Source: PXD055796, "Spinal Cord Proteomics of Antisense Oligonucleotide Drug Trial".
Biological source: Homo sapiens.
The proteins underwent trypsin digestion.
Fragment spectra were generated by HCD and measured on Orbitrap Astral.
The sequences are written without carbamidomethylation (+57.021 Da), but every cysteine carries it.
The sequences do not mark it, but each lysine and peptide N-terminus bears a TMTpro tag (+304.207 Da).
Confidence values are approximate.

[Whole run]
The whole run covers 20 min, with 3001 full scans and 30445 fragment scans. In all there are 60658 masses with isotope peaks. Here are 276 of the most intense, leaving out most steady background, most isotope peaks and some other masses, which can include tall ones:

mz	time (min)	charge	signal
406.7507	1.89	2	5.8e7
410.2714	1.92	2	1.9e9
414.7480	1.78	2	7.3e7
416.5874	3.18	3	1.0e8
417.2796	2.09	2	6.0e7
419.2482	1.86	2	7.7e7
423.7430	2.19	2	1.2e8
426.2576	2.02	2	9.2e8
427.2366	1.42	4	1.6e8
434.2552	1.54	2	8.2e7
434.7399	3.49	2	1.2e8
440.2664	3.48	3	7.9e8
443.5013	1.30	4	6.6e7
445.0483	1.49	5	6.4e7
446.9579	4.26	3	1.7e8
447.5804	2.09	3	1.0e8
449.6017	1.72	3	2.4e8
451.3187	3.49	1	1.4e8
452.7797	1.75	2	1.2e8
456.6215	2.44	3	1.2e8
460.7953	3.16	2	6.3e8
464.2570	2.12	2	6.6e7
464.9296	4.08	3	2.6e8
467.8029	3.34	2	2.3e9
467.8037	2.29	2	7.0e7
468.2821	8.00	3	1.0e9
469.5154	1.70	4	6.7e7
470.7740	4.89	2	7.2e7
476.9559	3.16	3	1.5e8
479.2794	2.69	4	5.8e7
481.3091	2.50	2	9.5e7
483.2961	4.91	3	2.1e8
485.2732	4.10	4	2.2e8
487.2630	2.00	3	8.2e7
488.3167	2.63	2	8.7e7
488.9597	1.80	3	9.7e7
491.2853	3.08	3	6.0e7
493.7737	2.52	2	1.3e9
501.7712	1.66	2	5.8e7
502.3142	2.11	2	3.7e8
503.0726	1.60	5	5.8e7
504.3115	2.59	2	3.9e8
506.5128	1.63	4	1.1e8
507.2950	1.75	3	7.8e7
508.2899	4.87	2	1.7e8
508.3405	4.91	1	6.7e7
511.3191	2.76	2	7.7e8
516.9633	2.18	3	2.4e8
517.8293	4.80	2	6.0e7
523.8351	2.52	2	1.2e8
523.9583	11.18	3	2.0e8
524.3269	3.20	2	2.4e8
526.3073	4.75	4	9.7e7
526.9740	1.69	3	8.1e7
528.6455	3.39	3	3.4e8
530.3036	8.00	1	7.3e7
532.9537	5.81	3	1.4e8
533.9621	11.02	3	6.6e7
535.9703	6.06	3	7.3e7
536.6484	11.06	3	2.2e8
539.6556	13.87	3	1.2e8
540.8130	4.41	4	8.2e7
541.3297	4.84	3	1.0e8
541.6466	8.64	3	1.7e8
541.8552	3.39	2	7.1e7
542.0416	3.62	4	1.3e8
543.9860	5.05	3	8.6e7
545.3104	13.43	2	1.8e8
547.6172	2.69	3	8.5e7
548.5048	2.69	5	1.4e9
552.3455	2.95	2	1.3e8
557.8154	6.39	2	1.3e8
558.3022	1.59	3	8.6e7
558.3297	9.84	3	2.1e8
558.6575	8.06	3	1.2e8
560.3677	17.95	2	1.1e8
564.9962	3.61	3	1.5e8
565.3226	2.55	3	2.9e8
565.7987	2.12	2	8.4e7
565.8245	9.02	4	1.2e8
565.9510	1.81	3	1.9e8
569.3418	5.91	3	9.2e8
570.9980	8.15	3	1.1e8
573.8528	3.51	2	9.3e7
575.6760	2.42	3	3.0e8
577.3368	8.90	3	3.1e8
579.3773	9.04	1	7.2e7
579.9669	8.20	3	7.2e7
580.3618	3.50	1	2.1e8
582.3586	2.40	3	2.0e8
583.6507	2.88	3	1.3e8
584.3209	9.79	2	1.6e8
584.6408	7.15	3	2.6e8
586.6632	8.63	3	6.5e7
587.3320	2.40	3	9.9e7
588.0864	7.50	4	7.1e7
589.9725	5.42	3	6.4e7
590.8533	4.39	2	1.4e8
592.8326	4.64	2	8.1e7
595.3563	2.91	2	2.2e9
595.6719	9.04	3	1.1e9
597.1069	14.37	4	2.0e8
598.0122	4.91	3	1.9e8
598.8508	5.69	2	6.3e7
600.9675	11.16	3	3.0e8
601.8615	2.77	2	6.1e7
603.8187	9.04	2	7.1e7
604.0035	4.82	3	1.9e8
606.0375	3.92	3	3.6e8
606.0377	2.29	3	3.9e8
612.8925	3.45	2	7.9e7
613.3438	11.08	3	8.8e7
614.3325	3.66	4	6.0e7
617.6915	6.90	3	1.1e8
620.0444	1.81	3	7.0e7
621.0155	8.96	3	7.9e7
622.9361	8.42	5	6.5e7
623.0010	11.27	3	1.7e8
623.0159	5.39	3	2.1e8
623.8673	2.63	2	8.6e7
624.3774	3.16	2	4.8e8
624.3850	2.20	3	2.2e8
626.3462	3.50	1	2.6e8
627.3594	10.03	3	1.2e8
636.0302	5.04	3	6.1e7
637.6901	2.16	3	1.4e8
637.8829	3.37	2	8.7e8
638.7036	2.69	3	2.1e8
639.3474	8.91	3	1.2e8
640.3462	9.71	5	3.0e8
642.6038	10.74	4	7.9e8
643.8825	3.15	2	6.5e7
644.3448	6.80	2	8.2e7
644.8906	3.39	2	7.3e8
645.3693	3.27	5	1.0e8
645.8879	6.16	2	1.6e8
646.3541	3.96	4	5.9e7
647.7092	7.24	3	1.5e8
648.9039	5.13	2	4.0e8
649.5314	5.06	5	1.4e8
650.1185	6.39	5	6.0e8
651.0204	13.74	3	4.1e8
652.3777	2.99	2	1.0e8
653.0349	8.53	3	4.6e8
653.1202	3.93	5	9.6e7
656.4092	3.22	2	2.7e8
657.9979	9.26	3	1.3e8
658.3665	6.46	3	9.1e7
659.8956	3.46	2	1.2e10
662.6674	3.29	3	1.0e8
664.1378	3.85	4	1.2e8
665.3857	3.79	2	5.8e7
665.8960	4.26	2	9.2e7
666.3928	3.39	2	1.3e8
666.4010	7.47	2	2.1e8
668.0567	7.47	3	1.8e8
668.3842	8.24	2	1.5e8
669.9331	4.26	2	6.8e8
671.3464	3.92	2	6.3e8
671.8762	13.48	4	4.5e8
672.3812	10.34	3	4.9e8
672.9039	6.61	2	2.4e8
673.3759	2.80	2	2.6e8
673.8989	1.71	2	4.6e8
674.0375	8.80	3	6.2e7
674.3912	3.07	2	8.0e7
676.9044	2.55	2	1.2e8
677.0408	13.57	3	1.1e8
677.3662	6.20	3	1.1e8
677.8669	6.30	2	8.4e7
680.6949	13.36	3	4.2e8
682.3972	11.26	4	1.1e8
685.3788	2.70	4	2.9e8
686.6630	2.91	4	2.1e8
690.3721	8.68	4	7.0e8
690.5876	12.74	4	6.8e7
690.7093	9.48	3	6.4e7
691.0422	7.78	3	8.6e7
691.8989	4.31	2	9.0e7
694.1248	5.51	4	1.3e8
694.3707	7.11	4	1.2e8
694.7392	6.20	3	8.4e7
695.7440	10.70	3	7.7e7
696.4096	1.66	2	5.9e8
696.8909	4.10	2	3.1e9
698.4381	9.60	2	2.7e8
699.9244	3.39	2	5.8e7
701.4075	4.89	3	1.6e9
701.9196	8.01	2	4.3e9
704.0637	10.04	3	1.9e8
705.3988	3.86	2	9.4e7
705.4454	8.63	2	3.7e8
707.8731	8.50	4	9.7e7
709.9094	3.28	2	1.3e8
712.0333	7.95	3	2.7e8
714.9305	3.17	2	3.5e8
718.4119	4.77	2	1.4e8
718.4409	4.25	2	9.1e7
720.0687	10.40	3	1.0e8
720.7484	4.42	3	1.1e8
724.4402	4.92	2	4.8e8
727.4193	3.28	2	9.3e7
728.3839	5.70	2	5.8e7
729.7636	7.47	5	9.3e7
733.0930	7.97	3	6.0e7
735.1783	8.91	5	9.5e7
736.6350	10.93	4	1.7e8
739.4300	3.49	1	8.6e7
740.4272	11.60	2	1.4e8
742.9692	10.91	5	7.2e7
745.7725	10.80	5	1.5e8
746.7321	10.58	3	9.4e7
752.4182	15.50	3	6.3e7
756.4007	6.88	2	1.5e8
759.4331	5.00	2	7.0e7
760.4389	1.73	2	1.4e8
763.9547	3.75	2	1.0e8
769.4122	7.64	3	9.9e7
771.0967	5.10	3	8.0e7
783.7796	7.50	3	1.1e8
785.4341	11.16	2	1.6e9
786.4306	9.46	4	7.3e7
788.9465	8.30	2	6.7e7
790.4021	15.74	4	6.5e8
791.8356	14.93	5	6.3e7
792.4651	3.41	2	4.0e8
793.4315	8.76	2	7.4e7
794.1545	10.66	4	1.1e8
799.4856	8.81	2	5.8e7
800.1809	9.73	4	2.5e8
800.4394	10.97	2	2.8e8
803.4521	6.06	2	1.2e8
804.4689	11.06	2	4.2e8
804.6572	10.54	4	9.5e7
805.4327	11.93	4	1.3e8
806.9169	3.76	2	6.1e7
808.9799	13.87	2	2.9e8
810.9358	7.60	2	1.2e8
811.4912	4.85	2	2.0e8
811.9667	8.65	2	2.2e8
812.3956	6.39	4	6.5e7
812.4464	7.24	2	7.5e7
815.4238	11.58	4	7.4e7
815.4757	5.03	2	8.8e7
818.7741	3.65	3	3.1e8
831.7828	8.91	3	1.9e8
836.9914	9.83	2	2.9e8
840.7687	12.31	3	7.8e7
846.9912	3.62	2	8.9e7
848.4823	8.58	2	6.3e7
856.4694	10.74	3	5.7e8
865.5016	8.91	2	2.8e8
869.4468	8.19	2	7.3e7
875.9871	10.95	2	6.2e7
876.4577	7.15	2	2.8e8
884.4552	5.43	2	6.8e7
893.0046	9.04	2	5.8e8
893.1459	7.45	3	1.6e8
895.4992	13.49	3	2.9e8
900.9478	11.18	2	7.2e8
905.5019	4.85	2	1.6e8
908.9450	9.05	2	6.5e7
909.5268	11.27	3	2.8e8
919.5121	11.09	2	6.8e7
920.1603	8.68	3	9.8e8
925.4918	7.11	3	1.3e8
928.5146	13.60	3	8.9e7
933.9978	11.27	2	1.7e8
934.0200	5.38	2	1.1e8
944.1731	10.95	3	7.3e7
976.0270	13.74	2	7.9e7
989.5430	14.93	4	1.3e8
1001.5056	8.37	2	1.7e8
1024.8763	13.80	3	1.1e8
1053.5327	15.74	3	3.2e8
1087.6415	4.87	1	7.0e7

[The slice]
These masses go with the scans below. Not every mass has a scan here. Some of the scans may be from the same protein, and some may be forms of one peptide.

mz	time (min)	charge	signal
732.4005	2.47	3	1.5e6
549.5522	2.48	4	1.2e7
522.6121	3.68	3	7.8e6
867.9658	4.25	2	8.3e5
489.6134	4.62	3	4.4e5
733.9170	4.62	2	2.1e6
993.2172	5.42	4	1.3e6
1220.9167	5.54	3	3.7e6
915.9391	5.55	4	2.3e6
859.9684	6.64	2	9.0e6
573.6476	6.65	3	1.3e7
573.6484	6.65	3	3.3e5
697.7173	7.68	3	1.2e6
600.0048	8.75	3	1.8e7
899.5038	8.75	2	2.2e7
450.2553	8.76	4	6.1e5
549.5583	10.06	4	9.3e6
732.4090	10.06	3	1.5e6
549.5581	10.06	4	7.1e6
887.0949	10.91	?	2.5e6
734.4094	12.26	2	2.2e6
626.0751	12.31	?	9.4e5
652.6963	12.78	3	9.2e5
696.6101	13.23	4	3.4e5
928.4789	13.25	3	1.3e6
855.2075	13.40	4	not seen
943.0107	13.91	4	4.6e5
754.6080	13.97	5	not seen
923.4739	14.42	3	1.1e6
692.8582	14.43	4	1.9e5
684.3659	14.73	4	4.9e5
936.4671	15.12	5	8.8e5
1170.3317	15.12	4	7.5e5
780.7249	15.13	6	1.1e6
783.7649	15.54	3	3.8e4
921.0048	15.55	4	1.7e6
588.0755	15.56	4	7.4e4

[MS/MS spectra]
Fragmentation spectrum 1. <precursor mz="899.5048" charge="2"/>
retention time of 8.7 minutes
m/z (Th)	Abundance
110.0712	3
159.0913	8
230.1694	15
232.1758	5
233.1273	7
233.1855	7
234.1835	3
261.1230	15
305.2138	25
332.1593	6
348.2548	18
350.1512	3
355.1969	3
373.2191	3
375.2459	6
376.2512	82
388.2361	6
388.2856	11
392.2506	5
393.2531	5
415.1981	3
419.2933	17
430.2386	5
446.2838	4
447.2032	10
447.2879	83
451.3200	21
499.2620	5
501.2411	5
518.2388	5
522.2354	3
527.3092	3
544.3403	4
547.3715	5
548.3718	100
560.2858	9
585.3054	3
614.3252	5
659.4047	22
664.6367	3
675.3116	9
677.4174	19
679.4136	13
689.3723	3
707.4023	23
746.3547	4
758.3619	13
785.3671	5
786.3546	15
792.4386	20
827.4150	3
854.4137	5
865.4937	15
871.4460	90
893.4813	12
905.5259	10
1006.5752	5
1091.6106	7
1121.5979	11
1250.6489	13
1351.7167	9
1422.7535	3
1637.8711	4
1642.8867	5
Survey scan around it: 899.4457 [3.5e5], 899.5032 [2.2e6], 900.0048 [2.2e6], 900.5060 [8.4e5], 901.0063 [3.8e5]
Peptide matches: {"AAPYWLDEPK": "99%"}
Protein: Neurofascin (NFASC, O94856)
Peak annotations:
ion	m/z
imm(W)	159.0913
int PY-CO	233.1273
int PY	261.1230
cleaved tag	305.2138
int APY	332.1593
a1	348.2548
int YW	350.1512
b1	376.2512
int WLD	415.1981
a2	419.2933
int PYW	447.2032
b2	447.2879
y1	451.3200
int APYW	518.2388
b3	544.3403
y2	548.3718
int PYWL	560.2858
y3-H2O	659.4047
int PYWLD	675.3116
y3	677.4174
a4	679.4136
b4	707.4023
y4	792.4386
a5	865.4937
b5	893.4813
y5	905.5259
b6	1006.5752
y6	1091.6106
b7	1121.5979
b8	1250.6489
y8	1351.7167
y9	1422.7535

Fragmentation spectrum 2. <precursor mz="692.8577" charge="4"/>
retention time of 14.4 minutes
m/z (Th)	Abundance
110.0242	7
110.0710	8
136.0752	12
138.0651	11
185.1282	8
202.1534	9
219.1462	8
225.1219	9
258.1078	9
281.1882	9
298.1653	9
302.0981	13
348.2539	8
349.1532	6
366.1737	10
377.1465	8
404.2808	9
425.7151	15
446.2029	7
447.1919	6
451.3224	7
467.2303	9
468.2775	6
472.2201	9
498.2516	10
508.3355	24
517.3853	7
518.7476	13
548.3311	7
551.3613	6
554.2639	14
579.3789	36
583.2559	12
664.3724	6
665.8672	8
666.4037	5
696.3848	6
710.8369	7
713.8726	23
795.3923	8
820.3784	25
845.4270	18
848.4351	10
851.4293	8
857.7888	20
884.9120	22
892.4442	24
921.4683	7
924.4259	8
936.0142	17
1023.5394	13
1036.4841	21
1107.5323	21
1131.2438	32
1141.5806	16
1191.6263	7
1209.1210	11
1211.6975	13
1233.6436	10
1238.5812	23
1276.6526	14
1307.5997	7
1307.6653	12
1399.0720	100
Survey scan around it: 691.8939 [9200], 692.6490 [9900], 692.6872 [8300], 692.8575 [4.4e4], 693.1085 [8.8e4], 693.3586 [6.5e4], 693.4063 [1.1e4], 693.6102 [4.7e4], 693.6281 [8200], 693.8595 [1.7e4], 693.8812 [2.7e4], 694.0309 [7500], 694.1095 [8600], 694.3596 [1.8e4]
Peptide matches: {"IMN[+0.9840]GEADAMSLDGGFVYIAGK": "85%"}
Protein: Serotransferrin (TF, P02787)
Peak annotations:
ion	m/z
imm(Y)	136.0752
int GEA	258.1078
int N[+0.9840]GE	302.0981
int DGGF	377.1465
int MSLD	447.1919
y1	451.3224
int GFVY	467.2303
y2	508.3355
y3	579.3789
b3	664.3724
y10 2+	665.8672
b6	921.4683
b7	1036.4841
b8	1107.5323
b9	1238.5812
b10-H2O	1307.5997

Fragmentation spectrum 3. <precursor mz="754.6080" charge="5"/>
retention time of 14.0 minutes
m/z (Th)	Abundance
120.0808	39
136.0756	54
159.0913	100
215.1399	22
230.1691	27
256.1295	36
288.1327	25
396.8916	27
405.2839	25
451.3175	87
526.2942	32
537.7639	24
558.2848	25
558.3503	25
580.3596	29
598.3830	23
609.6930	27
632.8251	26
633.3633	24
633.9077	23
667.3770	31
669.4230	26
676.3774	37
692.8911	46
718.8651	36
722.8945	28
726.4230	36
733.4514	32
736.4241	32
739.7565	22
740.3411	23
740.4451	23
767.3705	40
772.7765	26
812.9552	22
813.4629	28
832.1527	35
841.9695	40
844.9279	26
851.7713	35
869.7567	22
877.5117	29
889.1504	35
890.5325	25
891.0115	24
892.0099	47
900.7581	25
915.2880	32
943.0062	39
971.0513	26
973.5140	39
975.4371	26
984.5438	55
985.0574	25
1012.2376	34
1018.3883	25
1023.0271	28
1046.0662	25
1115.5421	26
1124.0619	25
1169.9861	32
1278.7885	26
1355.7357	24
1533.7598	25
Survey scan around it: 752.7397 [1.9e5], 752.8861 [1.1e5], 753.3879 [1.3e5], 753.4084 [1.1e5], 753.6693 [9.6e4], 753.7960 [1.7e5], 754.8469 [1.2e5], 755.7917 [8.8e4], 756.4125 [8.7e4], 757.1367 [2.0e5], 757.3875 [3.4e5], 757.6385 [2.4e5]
Peptide matches: {"VVVRPVEDGEIQGVWLLTEVDHWNNEK": "90%"}
Protein: Tumor protein p63-regulated gene 1-like protein (TPRG1L, Q5T0D9)
Peak annotations:
ion	m/z
imm(W)	159.0913
y1	451.3175
y2	580.3596
b10 2+	692.8911
b12 2+	813.4629
b13 2+	841.9695
y11 2+	844.9279
parent 4+	943.0062
b15 2+	984.5438

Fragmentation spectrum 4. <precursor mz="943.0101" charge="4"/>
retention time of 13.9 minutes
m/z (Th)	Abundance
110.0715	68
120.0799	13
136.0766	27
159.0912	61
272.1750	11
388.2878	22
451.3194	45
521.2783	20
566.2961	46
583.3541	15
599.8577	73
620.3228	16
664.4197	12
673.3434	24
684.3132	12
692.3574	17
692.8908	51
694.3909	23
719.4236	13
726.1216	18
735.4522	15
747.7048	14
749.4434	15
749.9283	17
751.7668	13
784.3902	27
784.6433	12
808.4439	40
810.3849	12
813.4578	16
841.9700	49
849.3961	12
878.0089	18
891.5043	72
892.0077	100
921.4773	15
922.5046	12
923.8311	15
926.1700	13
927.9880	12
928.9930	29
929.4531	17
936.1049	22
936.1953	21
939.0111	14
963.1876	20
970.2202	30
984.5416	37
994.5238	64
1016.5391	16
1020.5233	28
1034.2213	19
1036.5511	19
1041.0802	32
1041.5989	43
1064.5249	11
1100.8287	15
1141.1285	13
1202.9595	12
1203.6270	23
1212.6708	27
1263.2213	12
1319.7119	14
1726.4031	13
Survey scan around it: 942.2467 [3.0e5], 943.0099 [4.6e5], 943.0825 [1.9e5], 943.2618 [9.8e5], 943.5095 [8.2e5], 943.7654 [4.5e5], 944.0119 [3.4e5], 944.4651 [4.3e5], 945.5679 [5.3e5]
Same neutral mass as scan 3, at another charge and at about the same time. Shared peaks include that scan's b10 2+, b12 2+, b13 2+, b15 2+ and y1.
Peptide matches: {"VVVRPVEDGEIQGVWLLTEVDHWNNEK": "99%"}
Protein: Tumor protein p63-regulated gene 1-like protein (TPRG1L, Q5T0D9)
Peak annotations:
ion	m/z
imm(H)	110.0715
imm(W)	159.0912
y1	451.3194
y6 2+	566.2961
b8 2+	599.8577
y8 2+	673.3434
b10 2+	692.8908
y4	808.4439
b12 2+	813.4578
b13 2+	841.9700
b14 2+	891.5043
b14 2+ 13C	892.0077
b15 2+	984.5416
y5	994.5238
b16 2+	1041.0802
b19 2+	1212.6708
b21 2+	1319.7119

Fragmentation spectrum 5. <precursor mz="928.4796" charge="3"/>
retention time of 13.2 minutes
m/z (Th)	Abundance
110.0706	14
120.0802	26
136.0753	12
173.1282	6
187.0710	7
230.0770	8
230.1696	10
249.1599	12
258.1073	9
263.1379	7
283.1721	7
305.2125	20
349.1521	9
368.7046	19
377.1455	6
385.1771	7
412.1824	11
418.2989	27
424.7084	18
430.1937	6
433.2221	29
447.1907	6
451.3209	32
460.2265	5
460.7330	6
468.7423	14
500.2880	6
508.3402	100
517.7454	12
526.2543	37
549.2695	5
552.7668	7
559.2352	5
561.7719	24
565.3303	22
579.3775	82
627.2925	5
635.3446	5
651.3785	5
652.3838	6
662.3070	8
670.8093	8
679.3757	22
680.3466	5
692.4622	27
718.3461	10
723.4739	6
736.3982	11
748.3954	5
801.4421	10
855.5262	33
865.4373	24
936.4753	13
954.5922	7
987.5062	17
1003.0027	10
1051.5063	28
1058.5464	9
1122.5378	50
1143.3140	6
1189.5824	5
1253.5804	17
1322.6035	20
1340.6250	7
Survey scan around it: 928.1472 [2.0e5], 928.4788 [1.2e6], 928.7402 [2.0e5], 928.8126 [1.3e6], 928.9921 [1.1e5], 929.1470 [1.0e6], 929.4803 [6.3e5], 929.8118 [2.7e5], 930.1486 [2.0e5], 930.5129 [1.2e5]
Compared with scan 2, this peptide measures about 15.02 Da heavier. Recurring here: scan 2's y1, y2 and y3. Moved by the same mass: scan 2's b3 to 679.3757, b6 to 936.4753, b7 to 1051.5063, b8 to 1122.5378, b9 to 1253.5804.
Peptide matches: {"IM[+15.9949]NGEADAMSLDGGFVYIAGK": "99%"}
Protein: Serotransferrin (TF, P02787)
Peak annotations:
ion	m/z
imm(F)	120.0802
imm(Y)	136.0753
int GE	187.0710
int DGG	230.0770
int GEA	258.1073
int VY	263.1379
cleaved tag	305.2125
int DGGF	377.1455
b1	418.2989
int MSLD	447.1907
y1	451.3209
y2	508.3402
b2	565.3303
y3	579.3775
a3	651.3785
b3	679.3757
y4	692.4622
b4	736.3982
b5-CH4SO	801.4421
y5	855.5262
b5	865.4373
b6	936.4753
y6	954.5922
b7-CH4SO	987.5062
b7	1051.5063
b8-CH4SO	1058.5464
b8	1122.5378
b9-CH4SO	1189.5824
b9	1253.5804
b10-H2O	1322.6035
b10	1340.6250

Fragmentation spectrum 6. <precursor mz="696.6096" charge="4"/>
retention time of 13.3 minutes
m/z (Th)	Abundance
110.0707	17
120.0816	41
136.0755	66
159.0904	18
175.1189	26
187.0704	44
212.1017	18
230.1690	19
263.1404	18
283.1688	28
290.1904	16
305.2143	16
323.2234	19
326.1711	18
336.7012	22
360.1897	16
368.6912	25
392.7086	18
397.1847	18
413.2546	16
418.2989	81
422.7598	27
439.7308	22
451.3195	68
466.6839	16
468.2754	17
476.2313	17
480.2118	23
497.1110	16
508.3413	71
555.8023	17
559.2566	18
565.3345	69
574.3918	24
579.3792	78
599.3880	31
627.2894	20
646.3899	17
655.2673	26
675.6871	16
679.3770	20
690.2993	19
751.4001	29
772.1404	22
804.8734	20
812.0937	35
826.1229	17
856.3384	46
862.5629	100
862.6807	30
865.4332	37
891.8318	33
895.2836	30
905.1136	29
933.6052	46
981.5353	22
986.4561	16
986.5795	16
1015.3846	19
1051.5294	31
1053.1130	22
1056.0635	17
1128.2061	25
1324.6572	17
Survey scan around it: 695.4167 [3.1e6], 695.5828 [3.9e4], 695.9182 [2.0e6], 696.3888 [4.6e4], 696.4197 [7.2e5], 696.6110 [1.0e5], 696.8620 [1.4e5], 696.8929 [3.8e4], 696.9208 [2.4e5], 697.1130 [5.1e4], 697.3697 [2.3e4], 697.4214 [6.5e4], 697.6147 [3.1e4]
Same neutral mass as scan 5, at another charge and at about the same time. The peaks in common include that scan's b1, b2, b3, b5, y1, y2 and y3.
Peptide matches: {"IM[+15.9949]NGEADAMSLDGGFVYIAGK": "90%"}
Protein: Serotransferrin (TF, P02787)
Peak annotations:
ion	m/z
imm(F)	120.0816
imm(Y)	136.0755
y3 2+	290.1904
cleaved tag	305.2143
b1	418.2989
y1	451.3195
y2	508.3413
b2	565.3345
y3	579.3792
b3	679.3770
b5	865.4332

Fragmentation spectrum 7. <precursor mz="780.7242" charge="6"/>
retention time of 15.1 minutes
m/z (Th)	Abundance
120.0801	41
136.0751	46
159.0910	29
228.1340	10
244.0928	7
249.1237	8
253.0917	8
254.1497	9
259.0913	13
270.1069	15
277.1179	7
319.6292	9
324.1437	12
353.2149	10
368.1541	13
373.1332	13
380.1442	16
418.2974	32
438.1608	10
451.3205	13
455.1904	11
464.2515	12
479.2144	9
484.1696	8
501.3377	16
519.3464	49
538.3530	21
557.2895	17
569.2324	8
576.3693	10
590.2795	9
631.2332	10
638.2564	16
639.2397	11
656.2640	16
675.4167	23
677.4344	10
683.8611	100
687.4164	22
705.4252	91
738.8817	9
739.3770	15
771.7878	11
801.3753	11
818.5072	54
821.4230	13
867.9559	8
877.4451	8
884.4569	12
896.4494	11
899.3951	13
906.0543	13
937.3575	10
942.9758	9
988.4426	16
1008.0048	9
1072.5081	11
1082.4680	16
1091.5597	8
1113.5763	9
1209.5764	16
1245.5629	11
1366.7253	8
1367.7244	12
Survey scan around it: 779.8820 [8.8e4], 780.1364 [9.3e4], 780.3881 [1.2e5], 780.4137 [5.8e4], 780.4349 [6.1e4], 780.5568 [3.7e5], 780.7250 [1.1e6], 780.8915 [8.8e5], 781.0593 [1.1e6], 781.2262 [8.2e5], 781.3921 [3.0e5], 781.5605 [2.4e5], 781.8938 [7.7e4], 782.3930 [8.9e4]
Peptide matches: {"LTWIPGDANNSPITDYVVQFEEDQFQPGVWHDHSK selected as M+1": "85%"}
Protein: Neurofascin (NFASC, O94856)
Peak annotations:
ion	m/z
imm(F)	120.0801
imm(Y)	136.0751
imm(W)	159.0910
int VQ	228.1340
int DQ	244.0928
int FE-CO	249.1237
int HD	253.0917
int PGV	254.1497
int EE	259.0913
int PGD	270.1069
int FE	277.1179
int WH	324.1437
int EDQ	373.1332
int TDY	380.1442
b1	418.2974
y1	451.3205
int PGDAN	455.1904
y5 2+	464.2515
int TDYV	479.2144
b2-H2O	501.3377
b2	519.3464
y2	538.3530
y6 2+	557.2895
int PGDANN	569.2324
int PITDY	590.2795
y3	675.4167
a3	677.4344
y9 2+	683.8611
b3-H2O	687.4164
b3	705.4252
y10-H2O 2+	738.8817
y10-NH3 2+	739.3770
b4	818.5072
y11 2+	821.4230
y13 2+	942.9758
y6	1113.5763
y17 2+	1209.5764
y9	1366.7253
y9 13C	1367.7244

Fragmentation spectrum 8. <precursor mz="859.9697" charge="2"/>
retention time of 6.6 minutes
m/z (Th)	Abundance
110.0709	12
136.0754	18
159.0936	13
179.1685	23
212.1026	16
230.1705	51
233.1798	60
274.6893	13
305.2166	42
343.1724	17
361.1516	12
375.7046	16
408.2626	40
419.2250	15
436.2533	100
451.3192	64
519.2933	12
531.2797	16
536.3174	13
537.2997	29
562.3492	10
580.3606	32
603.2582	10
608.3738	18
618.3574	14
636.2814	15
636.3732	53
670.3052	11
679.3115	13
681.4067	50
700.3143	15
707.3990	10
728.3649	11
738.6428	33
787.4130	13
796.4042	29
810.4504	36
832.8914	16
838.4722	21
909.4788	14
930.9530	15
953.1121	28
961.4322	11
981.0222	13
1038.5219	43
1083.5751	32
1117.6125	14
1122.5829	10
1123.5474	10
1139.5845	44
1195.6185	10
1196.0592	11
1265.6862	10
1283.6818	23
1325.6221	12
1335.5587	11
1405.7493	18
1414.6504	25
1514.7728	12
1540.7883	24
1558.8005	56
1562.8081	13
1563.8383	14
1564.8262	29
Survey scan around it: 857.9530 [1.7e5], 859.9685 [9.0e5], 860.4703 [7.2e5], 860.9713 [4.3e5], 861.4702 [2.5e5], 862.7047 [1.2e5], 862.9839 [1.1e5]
Peptide matches: {"MTVCLETEK": "99%"}
Protein: Biliverdin reductase A (BLVRA, P53004)
Peak annotations:
ion	m/z
int TVC	361.1516
a1	408.2626
b1	436.2533
y1	451.3192
b2-H2O	519.2933
b2	537.2997
y2-H2O	562.3492
y2	580.3606
a3	608.3738
b3-H2O	618.3574
b3	636.3732
y3	681.4067
b4	796.4042
y4	810.4504
b5	909.4788
b6	1038.5219
y6	1083.5751
b7	1139.5845
y8-H2O	1265.6862
y8	1283.6818

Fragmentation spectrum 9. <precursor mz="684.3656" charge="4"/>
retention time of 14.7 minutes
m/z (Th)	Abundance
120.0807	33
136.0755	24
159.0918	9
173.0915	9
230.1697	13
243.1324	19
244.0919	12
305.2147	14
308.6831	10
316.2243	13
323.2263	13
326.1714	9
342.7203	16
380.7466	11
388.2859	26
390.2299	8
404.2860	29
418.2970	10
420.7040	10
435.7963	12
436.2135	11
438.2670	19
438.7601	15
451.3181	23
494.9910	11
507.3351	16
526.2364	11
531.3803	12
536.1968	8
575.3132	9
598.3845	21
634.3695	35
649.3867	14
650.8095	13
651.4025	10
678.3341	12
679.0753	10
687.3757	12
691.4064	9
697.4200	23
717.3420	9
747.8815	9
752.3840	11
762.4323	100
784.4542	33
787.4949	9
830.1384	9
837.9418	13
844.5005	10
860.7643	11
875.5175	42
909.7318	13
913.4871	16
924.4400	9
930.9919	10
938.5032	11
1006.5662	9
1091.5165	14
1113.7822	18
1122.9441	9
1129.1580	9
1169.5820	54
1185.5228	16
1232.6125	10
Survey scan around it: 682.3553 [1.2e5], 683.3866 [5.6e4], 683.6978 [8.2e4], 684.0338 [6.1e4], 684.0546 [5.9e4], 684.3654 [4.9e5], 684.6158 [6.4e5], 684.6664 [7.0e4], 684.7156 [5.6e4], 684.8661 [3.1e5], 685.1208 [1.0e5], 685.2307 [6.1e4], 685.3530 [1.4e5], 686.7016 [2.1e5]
Peptide matches: {"VTEQLIEAISNGDFESYT[-18.0106]K": "85%"}
Protein: Calcium/calmodulin-dependent protein kinase type II subunit alpha (CAMK2A, Q9UQM7)
Peak annotations:
ion	m/z
imm(F)	120.0807
imm(Y)	136.0755
cleaved tag	305.2147
b1	404.2860
y1	451.3181
b3	634.3695
y3	697.4200
y10 2+	717.3420
b4	762.4323
y4	784.4542
b5	875.5175
y5	913.4871
y8	1232.6125

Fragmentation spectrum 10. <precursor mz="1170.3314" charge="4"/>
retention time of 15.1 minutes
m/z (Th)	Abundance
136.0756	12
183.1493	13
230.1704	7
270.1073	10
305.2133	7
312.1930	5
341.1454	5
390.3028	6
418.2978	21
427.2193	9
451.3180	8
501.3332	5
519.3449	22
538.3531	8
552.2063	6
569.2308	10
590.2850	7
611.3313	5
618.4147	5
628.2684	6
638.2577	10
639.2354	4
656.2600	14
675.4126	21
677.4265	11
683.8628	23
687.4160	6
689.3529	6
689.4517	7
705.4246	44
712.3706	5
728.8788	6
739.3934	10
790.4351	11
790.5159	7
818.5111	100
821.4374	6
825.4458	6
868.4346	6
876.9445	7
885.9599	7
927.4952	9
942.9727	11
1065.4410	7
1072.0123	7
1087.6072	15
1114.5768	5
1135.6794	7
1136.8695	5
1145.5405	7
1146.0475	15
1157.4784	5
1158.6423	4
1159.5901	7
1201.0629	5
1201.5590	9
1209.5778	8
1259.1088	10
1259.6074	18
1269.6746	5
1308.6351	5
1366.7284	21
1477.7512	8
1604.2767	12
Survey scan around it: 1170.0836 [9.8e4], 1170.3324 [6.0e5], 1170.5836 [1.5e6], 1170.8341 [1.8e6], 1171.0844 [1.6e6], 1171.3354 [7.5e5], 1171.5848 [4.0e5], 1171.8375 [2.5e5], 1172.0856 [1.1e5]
Peptide matches: {"LTWIPGDANNSPITDYVVQFEEDQFQPGVWHDHSK": "99%"}
Protein: Neurofascin (NFASC, O94856)
Peak annotations:
ion	m/z
imm(Y)	136.0756
int PGD	270.1073
cleaved tag	305.2133
int PIT	312.1930
int PGDA	341.1454
a1	390.3028
b1	418.2978
int PITD	427.2193
y1	451.3180
b2-H2O	501.3332
b2	519.3449
y2	538.3531
int PGDANN	569.2308
int PITDY	590.2850
y3	675.4126
a3	677.4265
y9 2+	683.8628
b3-H2O	687.4160
int PITDYV	689.3529
b3	705.4246
y4	790.4351
a4	790.5159
b4	818.5111
y11 2+	821.4374
y12-NH3 2+	876.9445
y5	927.4952
y13 2+	942.9727
y15 2+	1072.0123
b7	1087.6072
y16 2+	1145.5405
y16 2+ 13C	1146.0475
b8	1158.6423
y17-NH3 2+	1201.0629
y17-NH3 2+ 13C	1201.5590
y17 2+	1209.5778
y18 2+	1259.1088
y18 2+ 13C	1259.6074
y8	1269.6746
y19 2+	1308.6351
y9	1366.7284
y10-NH3	1477.7512

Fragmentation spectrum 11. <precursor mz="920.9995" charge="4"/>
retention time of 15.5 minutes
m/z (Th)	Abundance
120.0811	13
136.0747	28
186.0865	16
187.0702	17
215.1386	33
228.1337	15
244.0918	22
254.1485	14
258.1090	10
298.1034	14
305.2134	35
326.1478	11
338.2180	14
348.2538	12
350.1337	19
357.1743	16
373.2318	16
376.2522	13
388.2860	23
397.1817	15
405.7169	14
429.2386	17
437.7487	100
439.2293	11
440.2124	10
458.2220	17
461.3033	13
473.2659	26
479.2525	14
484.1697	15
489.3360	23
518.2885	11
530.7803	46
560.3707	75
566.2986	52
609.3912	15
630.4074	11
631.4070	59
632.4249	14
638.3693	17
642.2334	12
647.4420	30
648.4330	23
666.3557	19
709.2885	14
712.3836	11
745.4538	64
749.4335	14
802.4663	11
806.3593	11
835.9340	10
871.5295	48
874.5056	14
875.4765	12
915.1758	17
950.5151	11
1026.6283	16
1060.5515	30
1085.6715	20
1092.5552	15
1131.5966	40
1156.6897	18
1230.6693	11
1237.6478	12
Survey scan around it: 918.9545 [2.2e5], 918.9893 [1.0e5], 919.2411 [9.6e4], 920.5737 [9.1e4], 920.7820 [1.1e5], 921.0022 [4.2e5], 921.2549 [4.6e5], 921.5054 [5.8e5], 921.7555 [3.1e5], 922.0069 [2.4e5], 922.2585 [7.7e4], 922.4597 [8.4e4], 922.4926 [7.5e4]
Peptide matches: {"AIAANEADAVTLDAGLVYDAYLAPNNLKPV": "90%"}
Protein: Serotransferrin (TF, P02787)
Peak annotations:
ion	m/z
imm(Y)	136.0747
y2	215.1386
int DAG	244.0918
int ADA	258.1090
cleaved tag	305.2134
int PNN	326.1478
a1	348.2538
int YDA	350.1337
int ADAV	357.1743
b1	376.2522
int APNN	397.1817
int PNNL	439.2293
b2	489.3360
b3	560.3707
y3-NH3	630.4074
b4	631.4070
y3	647.4420
b5	745.4538
int PNNLK	871.5295
b6	874.5056
b8	1060.5515
y7	1085.6715
b9	1131.5966
y8	1156.6897
b10	1230.6693

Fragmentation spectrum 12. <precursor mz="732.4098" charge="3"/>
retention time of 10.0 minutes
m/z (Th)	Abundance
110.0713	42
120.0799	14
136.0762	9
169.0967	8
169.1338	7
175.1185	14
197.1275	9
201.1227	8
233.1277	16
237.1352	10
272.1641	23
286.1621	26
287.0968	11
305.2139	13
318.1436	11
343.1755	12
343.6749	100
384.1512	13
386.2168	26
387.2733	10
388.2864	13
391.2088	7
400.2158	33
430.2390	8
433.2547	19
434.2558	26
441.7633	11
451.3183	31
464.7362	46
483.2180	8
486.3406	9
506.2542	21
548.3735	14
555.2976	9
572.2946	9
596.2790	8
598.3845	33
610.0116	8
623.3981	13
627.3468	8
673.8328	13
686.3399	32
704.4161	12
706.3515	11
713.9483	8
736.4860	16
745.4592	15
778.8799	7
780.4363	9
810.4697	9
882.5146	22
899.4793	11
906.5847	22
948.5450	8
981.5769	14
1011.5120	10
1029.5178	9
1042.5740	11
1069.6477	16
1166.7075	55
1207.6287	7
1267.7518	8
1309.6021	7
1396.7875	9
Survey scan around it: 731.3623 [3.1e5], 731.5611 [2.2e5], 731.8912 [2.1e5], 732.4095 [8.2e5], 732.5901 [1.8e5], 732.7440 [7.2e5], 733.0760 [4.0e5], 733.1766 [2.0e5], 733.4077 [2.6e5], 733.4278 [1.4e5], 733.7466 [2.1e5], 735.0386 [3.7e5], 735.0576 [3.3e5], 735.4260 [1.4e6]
Peptide matches: {"EHDIETPYGLLHVVIR": "99%"}
Protein: Protein NDRG4 (NDRG4, Q9ULP0)
Peak annotations:
ion	m/z
imm(H)	110.0713
imm(Y)	136.0762
y1	175.1185
int HV	237.1352
b2 2+	286.1621
cleaved tag	305.2139
int PYG	318.1436
b3 2+	343.6749
y3	387.2733
b4-H2O 2+	391.2088
b4 2+	400.2158
b1	434.2558
b5 2+	464.7362
y4	486.3406
b6-H2O 2+	506.2542
y5	623.3981
b9 2+	673.8328
b3	686.3399
y6	736.4860
y8	906.5847
b6-H2O	1011.5120
b6	1029.5178
y9	1069.6477
y10	1166.7075
y11	1267.7518
y12	1396.7875

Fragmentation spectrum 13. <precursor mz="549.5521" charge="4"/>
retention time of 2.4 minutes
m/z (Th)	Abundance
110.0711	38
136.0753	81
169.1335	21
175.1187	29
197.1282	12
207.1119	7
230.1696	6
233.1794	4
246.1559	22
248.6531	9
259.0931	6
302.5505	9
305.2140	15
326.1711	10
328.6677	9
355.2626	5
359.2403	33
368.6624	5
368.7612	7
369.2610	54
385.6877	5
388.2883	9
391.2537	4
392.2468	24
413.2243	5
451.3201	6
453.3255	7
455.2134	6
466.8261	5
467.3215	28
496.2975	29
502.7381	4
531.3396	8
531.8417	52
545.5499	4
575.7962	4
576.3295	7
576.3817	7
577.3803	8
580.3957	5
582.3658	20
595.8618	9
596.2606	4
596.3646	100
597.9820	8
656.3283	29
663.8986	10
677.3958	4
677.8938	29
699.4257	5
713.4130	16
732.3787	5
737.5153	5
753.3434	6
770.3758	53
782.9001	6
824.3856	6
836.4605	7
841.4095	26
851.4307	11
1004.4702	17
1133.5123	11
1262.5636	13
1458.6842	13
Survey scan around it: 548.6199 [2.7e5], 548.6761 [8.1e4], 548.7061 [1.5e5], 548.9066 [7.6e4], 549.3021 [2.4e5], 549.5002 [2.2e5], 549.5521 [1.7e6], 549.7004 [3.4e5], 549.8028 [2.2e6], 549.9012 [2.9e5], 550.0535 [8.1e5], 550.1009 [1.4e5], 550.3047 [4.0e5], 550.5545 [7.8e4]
Peptide matches: {"KPVEEYANCHLAR": "99%"}
Protein: Serotransferrin (TF, P02787)
Peak annotations:
ion	m/z
imm(H)	110.0711
imm(Y)	136.0753
int PV-CO	169.1335
y1	175.1187
int PV	197.1282
y2	246.1559
y4 2+	248.6531
int EE	259.0931
cleaved tag	305.2140
int PVE	326.1711
y5 2+	328.6677
y3	359.2403
b1 2+	369.2610
y6 2+	385.6877
int PVEE	455.2134
b3 2+	467.3215
y4	496.2975
y8 2+	502.7381
b4 2+	531.8417
b5 2+	596.3646
y5	656.3283
b6 2+	677.8938
b7 2+	713.4130
b1	737.5153
y6-NH3	753.3434
y6	770.3758
y7-NH3	824.3856
y7	841.4095
y8	1004.4702
y9	1133.5123
y10	1262.5636
y12	1458.6842

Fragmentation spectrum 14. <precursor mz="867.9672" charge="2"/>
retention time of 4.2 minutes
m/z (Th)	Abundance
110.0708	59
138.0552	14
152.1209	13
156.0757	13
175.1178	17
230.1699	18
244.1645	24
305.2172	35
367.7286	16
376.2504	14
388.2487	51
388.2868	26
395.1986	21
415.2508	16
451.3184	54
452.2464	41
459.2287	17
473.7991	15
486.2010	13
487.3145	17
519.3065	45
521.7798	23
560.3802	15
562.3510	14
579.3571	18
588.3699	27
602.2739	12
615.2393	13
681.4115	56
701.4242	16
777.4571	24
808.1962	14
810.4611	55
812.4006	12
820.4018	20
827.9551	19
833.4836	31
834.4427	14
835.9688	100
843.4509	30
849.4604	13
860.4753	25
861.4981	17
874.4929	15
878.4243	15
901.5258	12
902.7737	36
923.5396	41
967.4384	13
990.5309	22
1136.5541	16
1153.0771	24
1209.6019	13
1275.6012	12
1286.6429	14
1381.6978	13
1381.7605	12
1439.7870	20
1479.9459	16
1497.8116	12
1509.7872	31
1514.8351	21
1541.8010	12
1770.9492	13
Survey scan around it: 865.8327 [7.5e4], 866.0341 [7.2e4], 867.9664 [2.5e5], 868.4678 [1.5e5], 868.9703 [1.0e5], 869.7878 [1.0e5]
Compared with scan 8, this peptide measures about 16.00 Da heavier. Recurring here: scan 8's y1, y3 and y4. Shifted by that mass: that scan's b1 to 452.2464, b4 to 812.4006.
Peptide matches: {"M[+15.9949]TVCLETEK": "99%"}
Protein: Biliverdin reductase A (BLVRA, P53004)
Peak annotations:
ion	m/z
cleaved tag	305.2172
y1	451.3184
b1	452.2464
y2-H2O	562.3510
b3-CH4SO	588.3699
y3	681.4115
y4	810.4611
b4	812.4006
parent-CH4SO 2+	835.9688
y5	923.5396
b6-CH4SO	990.5309

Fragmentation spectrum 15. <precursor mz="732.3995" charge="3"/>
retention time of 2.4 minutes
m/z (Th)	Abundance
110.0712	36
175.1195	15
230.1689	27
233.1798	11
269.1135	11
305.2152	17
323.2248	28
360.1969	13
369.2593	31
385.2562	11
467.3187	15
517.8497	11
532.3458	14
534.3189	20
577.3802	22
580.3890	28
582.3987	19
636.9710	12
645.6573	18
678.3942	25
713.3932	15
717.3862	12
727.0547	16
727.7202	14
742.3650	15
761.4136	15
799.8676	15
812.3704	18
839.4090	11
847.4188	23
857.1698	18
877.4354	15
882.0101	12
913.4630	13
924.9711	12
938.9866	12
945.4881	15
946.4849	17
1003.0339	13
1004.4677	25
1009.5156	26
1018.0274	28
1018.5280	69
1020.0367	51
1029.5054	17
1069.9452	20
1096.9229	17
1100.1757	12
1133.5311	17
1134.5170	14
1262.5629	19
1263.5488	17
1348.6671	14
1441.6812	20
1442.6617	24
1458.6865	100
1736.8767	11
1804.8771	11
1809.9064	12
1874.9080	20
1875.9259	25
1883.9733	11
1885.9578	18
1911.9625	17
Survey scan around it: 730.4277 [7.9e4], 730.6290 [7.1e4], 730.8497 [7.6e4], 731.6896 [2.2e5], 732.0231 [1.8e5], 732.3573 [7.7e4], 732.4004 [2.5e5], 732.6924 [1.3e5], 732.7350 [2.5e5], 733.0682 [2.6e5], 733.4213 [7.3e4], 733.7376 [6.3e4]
Same neutral mass as scan 13, at another charge and at about the same time. The peaks in common include scan 13's b1 2+, b3 2+, y1, y8, y9, y10 and y12.
Peptide matches: {"KPVEEYANCHLAR": "90%"}
Protein: Serotransferrin (TF, P02787)
Peak annotations:
ion	m/z
imm(H)	110.0712
y1	175.1195
cleaved tag	305.2152
b1 2+	369.2593
b3 2+	467.3187
y8	1004.4677
y9	1133.5311
y10	1262.5629
y12-NH3	1441.6812
y12	1458.6865

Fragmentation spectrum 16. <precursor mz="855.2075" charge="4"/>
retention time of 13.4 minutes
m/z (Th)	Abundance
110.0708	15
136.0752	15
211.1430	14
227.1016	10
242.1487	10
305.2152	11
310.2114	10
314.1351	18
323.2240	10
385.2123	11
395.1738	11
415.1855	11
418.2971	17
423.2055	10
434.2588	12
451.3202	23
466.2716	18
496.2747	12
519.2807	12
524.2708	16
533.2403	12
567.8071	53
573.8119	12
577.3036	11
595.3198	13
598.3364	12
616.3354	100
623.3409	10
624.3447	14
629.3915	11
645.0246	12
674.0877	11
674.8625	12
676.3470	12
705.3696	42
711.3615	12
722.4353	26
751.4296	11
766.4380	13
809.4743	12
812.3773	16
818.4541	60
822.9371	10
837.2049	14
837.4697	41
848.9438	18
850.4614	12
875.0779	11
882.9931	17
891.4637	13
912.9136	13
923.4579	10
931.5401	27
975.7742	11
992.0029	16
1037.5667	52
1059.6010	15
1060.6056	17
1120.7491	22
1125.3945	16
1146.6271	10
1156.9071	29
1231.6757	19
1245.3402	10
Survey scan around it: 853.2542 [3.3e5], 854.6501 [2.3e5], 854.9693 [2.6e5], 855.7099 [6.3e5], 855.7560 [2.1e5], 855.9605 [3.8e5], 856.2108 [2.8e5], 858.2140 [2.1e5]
Peptide matches: {"EAEALLQSM[+15.9949]GLTPESPIVPPPMSPSSK": "90%"}
Protein: Isoform 2B of Cytoplasmic dynein 1 intermediate chain 2 (DYNC1I2, Q13409-2)
Peak annotations:
ion	m/z
cleaved tag	305.2152
int PIV	310.2114
int PES	314.1351
int PPPM	423.2055
b1	434.2588
y1	451.3202
y7 2+	519.2807
int PESPI	524.2708
y8 2+	567.8071
y9 2+	616.3354
int PESPIV	623.3409
b4	705.3696
y4	722.4353
y5	809.4743
b5	818.4541
b6	931.5401
y7	1037.5667
b7	1059.6010
b7 13C	1060.6056
b8	1146.6271
y9	1231.6757

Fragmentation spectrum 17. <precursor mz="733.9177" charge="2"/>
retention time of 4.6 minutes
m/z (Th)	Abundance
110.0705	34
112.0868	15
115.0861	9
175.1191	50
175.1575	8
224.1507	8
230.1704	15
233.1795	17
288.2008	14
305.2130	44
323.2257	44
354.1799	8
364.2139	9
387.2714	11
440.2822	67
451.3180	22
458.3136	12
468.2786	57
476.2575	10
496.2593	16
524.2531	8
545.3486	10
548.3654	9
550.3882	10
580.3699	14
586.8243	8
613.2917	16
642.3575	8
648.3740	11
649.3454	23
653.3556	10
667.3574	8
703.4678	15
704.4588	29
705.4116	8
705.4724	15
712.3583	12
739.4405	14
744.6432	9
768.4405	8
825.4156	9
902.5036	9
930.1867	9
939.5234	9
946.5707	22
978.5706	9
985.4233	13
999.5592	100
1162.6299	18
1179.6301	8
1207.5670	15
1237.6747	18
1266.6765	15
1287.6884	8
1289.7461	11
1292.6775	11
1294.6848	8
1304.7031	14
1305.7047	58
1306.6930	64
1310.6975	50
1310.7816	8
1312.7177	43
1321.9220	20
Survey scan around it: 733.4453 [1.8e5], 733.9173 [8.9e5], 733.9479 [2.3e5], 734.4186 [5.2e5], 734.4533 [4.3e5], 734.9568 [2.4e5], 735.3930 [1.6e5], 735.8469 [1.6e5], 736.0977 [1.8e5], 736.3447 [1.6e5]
Peptide matches: {"YPGSVNSAVLR": "99%"}
Protein: Neurofascin (NFASC, O94856)
Peak annotations:
ion	m/z
imm(R-NH3)	112.0868
y1	175.1191
y2	288.2008
cleaved tag	305.2130
y3	387.2714
a1	440.2822
y4	458.3136
b1	468.2786
y5	545.3486
y6-NH3	642.3575
y9	902.5036
y10	999.5592
b9	1179.6301

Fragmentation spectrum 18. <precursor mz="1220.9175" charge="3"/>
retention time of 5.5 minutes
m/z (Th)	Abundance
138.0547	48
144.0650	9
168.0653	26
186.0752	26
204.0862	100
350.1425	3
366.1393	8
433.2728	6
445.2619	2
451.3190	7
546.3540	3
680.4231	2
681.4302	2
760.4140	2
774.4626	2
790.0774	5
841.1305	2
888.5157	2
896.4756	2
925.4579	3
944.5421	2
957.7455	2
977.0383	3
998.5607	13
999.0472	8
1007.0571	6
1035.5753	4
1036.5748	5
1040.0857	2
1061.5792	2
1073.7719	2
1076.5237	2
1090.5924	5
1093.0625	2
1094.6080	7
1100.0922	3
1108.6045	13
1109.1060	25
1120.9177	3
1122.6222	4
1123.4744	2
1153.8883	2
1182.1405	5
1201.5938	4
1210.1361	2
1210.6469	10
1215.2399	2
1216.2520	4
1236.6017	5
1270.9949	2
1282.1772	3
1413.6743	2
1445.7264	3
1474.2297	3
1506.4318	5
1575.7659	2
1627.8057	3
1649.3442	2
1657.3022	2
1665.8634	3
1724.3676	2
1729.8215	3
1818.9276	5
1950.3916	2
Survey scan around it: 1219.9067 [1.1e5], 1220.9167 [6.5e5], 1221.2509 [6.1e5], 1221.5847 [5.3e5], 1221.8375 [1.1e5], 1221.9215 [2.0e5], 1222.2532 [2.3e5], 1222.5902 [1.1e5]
Peptide matches: {"QIVENFSPNQTK carrying about 1648 Da of N-glycan of unsettled composition": "90%"}
Protein: Neurofascin (NFASC, O94856)
Peak annotations:
ion	m/z
ox HexNAc fragment	138.0547
ox HexNAc fragment	144.0650
ox HexNAc-2H2O	168.0653
ox HexNAc-H2O	186.0752
ox HexNAc	204.0862
ox HexHexNAc	366.1393
b1	433.2728
y1	451.3190
b2	546.3540
y3	680.4231
b4	774.4626
b5	888.5157
Y0 2+	1007.0571
b6	1035.5753
b6 13C	1036.5748
a7	1094.6080
y7-NH3	1108.6045
b7	1122.6222
Y2 2+	1210.1361

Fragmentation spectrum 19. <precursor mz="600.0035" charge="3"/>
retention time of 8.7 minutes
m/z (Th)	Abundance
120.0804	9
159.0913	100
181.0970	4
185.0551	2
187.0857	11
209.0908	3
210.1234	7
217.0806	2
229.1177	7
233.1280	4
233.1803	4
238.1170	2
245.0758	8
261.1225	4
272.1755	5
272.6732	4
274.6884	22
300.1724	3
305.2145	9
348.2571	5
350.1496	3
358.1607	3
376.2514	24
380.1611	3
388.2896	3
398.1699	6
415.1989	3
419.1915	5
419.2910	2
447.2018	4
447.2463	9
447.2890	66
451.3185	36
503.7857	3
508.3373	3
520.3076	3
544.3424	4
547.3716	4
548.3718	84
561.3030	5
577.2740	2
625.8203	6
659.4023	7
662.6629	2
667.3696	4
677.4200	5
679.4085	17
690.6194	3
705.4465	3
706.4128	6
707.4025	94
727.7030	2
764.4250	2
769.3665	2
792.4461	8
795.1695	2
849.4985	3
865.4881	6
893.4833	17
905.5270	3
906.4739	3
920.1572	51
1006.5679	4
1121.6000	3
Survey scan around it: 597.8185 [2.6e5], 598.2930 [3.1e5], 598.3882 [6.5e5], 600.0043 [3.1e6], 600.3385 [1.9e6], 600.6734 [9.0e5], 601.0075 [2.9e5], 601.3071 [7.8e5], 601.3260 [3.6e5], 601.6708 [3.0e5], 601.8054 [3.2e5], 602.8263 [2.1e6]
Same neutral mass as scan 1, at another charge and at about the same time. Recurring here: that scan's b5, b6, b7, y1, y2, y3, y4 and y5.
Peptide matches: {"AAPYWLDEPK": "99%"}
Protein: Neurofascin (NFASC, O94856)
Peak annotations:
ion	m/z
imm(W)	159.0913
int DE-CO	217.0806
int LD	229.1177
int PY-CO	233.1280
int DE	245.0758
int PY	261.1225
int WL-CO	272.1755
y2 2+	274.6884
int WL	300.1724
cleaved tag	305.2145
a1	348.2571
int YW	350.1496
int LDE	358.1607
b1	376.2514
int WLD	415.1989
a2	419.2910
int PYW	447.2018
b2	447.2890
y1	451.3185
b3	544.3424
y2	548.3718
y3-H2O	659.4023
y3	677.4200
a4	679.4085
b4	707.4025
y4	792.4461
a5	865.4881
b5	893.4833
y5	905.5270
b6	1006.5679
b7	1121.6000

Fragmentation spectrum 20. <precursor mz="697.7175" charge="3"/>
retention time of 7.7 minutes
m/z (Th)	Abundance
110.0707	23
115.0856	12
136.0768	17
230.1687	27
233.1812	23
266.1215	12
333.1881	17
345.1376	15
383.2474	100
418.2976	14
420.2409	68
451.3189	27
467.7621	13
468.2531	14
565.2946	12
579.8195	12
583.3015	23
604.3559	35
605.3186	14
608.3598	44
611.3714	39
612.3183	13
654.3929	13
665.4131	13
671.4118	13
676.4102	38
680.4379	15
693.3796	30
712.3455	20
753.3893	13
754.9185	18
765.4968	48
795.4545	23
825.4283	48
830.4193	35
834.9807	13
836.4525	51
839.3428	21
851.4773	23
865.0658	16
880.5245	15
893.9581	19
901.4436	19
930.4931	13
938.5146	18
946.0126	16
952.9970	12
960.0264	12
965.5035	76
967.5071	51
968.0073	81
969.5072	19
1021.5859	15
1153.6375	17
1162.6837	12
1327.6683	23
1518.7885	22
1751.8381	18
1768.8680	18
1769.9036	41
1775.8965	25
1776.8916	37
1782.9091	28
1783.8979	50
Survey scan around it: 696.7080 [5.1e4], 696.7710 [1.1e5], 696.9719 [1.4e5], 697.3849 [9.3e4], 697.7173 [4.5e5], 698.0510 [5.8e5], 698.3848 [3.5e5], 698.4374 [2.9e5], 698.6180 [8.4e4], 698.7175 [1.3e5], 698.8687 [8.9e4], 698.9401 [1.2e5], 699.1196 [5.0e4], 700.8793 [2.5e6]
Peptide matches: {"DYELLCLDGTRK": "99%"}
Protein: Serotransferrin (TF, P02787)
Peak annotations:
ion	m/z
imm(Y)	136.0768
y4 2+	383.2474
b1	420.2409
y1	451.3189
b2-H2O	565.2946
b2	583.3015
b3	712.3455
y10 2+	754.9185
y4	765.4968
b4	825.4283
y11 2+	836.4525
y5	880.5245
b5	938.5146
y7	1153.6375

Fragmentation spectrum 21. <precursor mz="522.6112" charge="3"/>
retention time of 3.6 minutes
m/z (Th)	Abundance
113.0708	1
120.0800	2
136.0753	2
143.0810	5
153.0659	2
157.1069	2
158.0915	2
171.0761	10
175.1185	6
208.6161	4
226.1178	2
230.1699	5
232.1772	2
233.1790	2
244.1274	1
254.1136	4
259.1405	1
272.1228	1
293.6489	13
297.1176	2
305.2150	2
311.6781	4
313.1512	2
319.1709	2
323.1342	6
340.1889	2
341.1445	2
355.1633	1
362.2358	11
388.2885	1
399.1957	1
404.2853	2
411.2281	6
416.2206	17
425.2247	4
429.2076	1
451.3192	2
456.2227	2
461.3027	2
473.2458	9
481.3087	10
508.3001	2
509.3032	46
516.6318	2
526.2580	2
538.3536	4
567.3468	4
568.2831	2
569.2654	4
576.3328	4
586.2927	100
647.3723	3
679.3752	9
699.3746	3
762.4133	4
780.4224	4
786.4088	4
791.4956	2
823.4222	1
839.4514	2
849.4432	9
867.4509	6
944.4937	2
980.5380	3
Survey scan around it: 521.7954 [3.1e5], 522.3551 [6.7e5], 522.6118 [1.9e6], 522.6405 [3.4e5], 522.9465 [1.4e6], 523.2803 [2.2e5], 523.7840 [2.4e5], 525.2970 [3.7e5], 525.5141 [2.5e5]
Peptide matches: {"GFP[+15.9949]GTSLP[+15.9949]GPSGR": "75%"}
Protein: Collagen alpha-1(IV) chain (COL4A1, P02462), if the peptide is right
Peak annotations:
ion	m/z
imm(F)	120.0800
int P[+15.9949]G-CO	143.0810
y1-H2O	157.1069
y1-NH3	158.0915
int P[+15.9949]G	171.0761
y1	175.1185
y4 2+	208.6161
int P[+15.9949]GT-H2O	254.1136
int P[+15.9949]GT	272.1228
y6 2+	293.6489
cleaved tag	305.2150
y3	319.1709
int P[+15.9949]GPS	355.1633
b1	362.2358
y4-NH3	399.1957
y4	416.2206
y5-NH3	456.2227
y5	473.2458
a2	481.3087
b2	509.3032
y6-H2O	568.2831
y6-NH3	569.2654
y6	586.2927
b4	679.3752
y7	699.3746
b5-H2O	762.4133
b5	780.4224
y8	786.4088
a6	839.4514
b6-H2O	849.4432
b6	867.4509
b7	980.5380

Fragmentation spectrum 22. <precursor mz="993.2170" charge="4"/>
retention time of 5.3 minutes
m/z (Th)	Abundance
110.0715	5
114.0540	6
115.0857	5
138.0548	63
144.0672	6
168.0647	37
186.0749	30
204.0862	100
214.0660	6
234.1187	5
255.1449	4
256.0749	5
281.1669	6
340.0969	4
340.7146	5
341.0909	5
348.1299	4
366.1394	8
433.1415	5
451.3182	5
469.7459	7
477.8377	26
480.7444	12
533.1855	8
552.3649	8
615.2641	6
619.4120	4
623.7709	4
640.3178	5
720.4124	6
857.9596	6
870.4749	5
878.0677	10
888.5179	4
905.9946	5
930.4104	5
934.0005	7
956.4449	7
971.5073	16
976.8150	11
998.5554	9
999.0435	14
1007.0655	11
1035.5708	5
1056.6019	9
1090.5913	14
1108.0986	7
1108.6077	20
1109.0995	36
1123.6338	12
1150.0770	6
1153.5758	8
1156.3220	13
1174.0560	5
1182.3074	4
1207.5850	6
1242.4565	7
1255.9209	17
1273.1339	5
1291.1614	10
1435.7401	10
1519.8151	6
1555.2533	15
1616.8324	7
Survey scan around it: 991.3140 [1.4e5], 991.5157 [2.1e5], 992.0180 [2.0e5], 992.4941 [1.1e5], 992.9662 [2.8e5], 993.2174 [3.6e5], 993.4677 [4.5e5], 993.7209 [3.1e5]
Peptide matches: {"QIVENFSPNQTK plus an N-glycan near 1956 Da; its composition is open, taking the precursor as the M+1 isotope peak": "90%"}
Protein: Neurofascin (NFASC, O94856)
Peak annotations:
ion	m/z
ox HexNAc fragment	138.0548
ox HexNAc fragment	144.0672
ox HexNAc-2H2O	168.0647
ox HexNAc-H2O	186.0749
ox HexNAc	204.0862
y3 2+	340.7146
ox HexHexNAc	366.1394
y1	451.3182
y2	552.3649
Y0 2+	1007.0655
b6	1035.5708
Y3 2+	1291.1614

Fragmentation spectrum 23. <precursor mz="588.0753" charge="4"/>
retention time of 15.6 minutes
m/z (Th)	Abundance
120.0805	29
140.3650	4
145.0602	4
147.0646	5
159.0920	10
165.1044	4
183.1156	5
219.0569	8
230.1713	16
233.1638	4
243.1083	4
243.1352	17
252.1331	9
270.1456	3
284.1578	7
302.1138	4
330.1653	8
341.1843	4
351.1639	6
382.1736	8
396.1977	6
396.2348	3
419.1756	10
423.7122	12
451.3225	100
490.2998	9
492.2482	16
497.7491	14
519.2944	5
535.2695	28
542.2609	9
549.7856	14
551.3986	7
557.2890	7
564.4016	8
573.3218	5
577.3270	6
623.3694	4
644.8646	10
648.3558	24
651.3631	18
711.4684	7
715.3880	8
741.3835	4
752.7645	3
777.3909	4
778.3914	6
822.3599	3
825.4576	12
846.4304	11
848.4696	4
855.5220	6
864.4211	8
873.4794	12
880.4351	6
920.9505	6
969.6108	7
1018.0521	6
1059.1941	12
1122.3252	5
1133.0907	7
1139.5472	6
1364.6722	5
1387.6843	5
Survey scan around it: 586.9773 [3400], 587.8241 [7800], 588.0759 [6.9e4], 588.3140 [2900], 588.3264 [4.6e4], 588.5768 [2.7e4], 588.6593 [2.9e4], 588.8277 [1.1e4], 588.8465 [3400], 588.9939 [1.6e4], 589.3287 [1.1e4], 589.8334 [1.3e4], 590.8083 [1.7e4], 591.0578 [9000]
Peptide matches: {"DDLESFQLEISGFLK": "99%"}
Protein: Protein FAM98B (FAM98B, Q52LJ0)
Peak annotations:
ion	m/z
imm(F)	120.0805
int LES	330.1653
y1	451.3225
b2	535.2695
y2	564.4016
b3	648.3558
y3	711.4684
b4	777.3909
y5	855.5220
b5	864.4211
b7	1139.5472

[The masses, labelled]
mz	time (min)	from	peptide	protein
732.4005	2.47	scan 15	KPVEEYANCHLAR	TF
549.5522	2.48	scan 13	KPVEEYANCHLAR	TF
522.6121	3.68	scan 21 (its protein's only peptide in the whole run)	GFP[+15.9949]GTSLP[+15.9949]GPSGR (uncertain)	COL4A1, if the peptide is right (rests on one peptide)
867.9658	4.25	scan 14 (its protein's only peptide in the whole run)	M[+15.9949]TVCLETEK	BLVRA (rests on one peptide)
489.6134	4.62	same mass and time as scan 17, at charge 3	YPGSVNSAVLR	NFASC
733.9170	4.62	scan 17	YPGSVNSAVLR	NFASC
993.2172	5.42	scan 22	QIVENFSPNQTK with an N-glycan of about 1956 Da, composition not settled, taking the precursor as the M+1 isotope peak	NFASC
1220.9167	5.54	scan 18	QIVENFSPNQTK with an N-glycan of about 1648 Da, composition not settled	NFASC
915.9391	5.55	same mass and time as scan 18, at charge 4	QIVENFSPNQTK with an N-glycan of about 1648 Da, composition not settled	NFASC
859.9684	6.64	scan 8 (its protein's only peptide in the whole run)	MTVCLETEK	BLVRA (rests on one peptide)
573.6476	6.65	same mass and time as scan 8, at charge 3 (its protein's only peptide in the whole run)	MTVCLETEK	BLVRA (rests on one peptide)
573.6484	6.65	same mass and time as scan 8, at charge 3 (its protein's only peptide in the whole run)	MTVCLETEK	BLVRA (rests on one peptide)
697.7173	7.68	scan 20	DYELLCLDGTRK	TF
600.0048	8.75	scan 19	AAPYWLDEPK	NFASC
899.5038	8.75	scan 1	AAPYWLDEPK	NFASC
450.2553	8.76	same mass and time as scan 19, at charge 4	AAPYWLDEPK	NFASC
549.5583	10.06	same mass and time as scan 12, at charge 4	EHDIETPYGLLHVVIR	NDRG4
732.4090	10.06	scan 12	EHDIETPYGLLHVVIR	NDRG4
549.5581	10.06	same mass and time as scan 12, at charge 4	EHDIETPYGLLHVVIR	NDRG4
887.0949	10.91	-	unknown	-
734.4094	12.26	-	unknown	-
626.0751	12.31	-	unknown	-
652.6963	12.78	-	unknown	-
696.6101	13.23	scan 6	IM[+15.9949]NGEADAMSLDGGFVYIAGK	TF
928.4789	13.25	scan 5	IM[+15.9949]NGEADAMSLDGGFVYIAGK	TF
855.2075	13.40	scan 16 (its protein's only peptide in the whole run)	EAEALLQSM[+15.9949]GLTPESPIVPPPMSPSSK	DYNC1I2 (rests on one peptide)
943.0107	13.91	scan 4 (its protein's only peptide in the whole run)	VVVRPVEDGEIQGVWLLTEVDHWNNEK	TPRG1L (rests on one peptide)
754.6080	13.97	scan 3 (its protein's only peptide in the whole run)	VVVRPVEDGEIQGVWLLTEVDHWNNEK	TPRG1L (rests on one peptide)
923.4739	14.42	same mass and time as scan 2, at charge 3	IMN[+0.9840]GEADAMSLDGGFVYIAGK	TF
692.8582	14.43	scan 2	IMN[+0.9840]GEADAMSLDGGFVYIAGK	TF
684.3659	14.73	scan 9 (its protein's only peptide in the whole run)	VTEQLIEAISNGDFESYT[-18.0106]K	CAMK2A (rests on one peptide)
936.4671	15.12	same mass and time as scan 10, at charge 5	LTWIPGDANNSPITDYVVQFEEDQFQPGVWHDHSK	NFASC
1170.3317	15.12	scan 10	LTWIPGDANNSPITDYVVQFEEDQFQPGVWHDHSK	NFASC
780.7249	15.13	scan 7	LTWIPGDANNSPITDYVVQFEEDQFQPGVWHDHSK selected as M+1	NFASC
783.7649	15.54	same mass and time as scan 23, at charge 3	DDLESFQLEISGFLK	FAM98B
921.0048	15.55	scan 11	AIAANEADAVTLDAGLVYDAYLAPNNLKPV	TF
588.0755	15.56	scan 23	DDLESFQLEISGFLK	FAM98B

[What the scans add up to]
- Scans 1, 7, 10, 17, 18, 19 and 22: 4 peptides of Neurofascin (NFASC, O94856). These scans cover residues 335-344, 646-691 and 980-991 of its 1347 residues.
- Scans 2, 5, 6, 11, 13, 15 and 20: 4 peptides of Serotransferrin (TF, P02787). These scans cover residues 70-99, 400-420 and 577-600 of its 698 residues.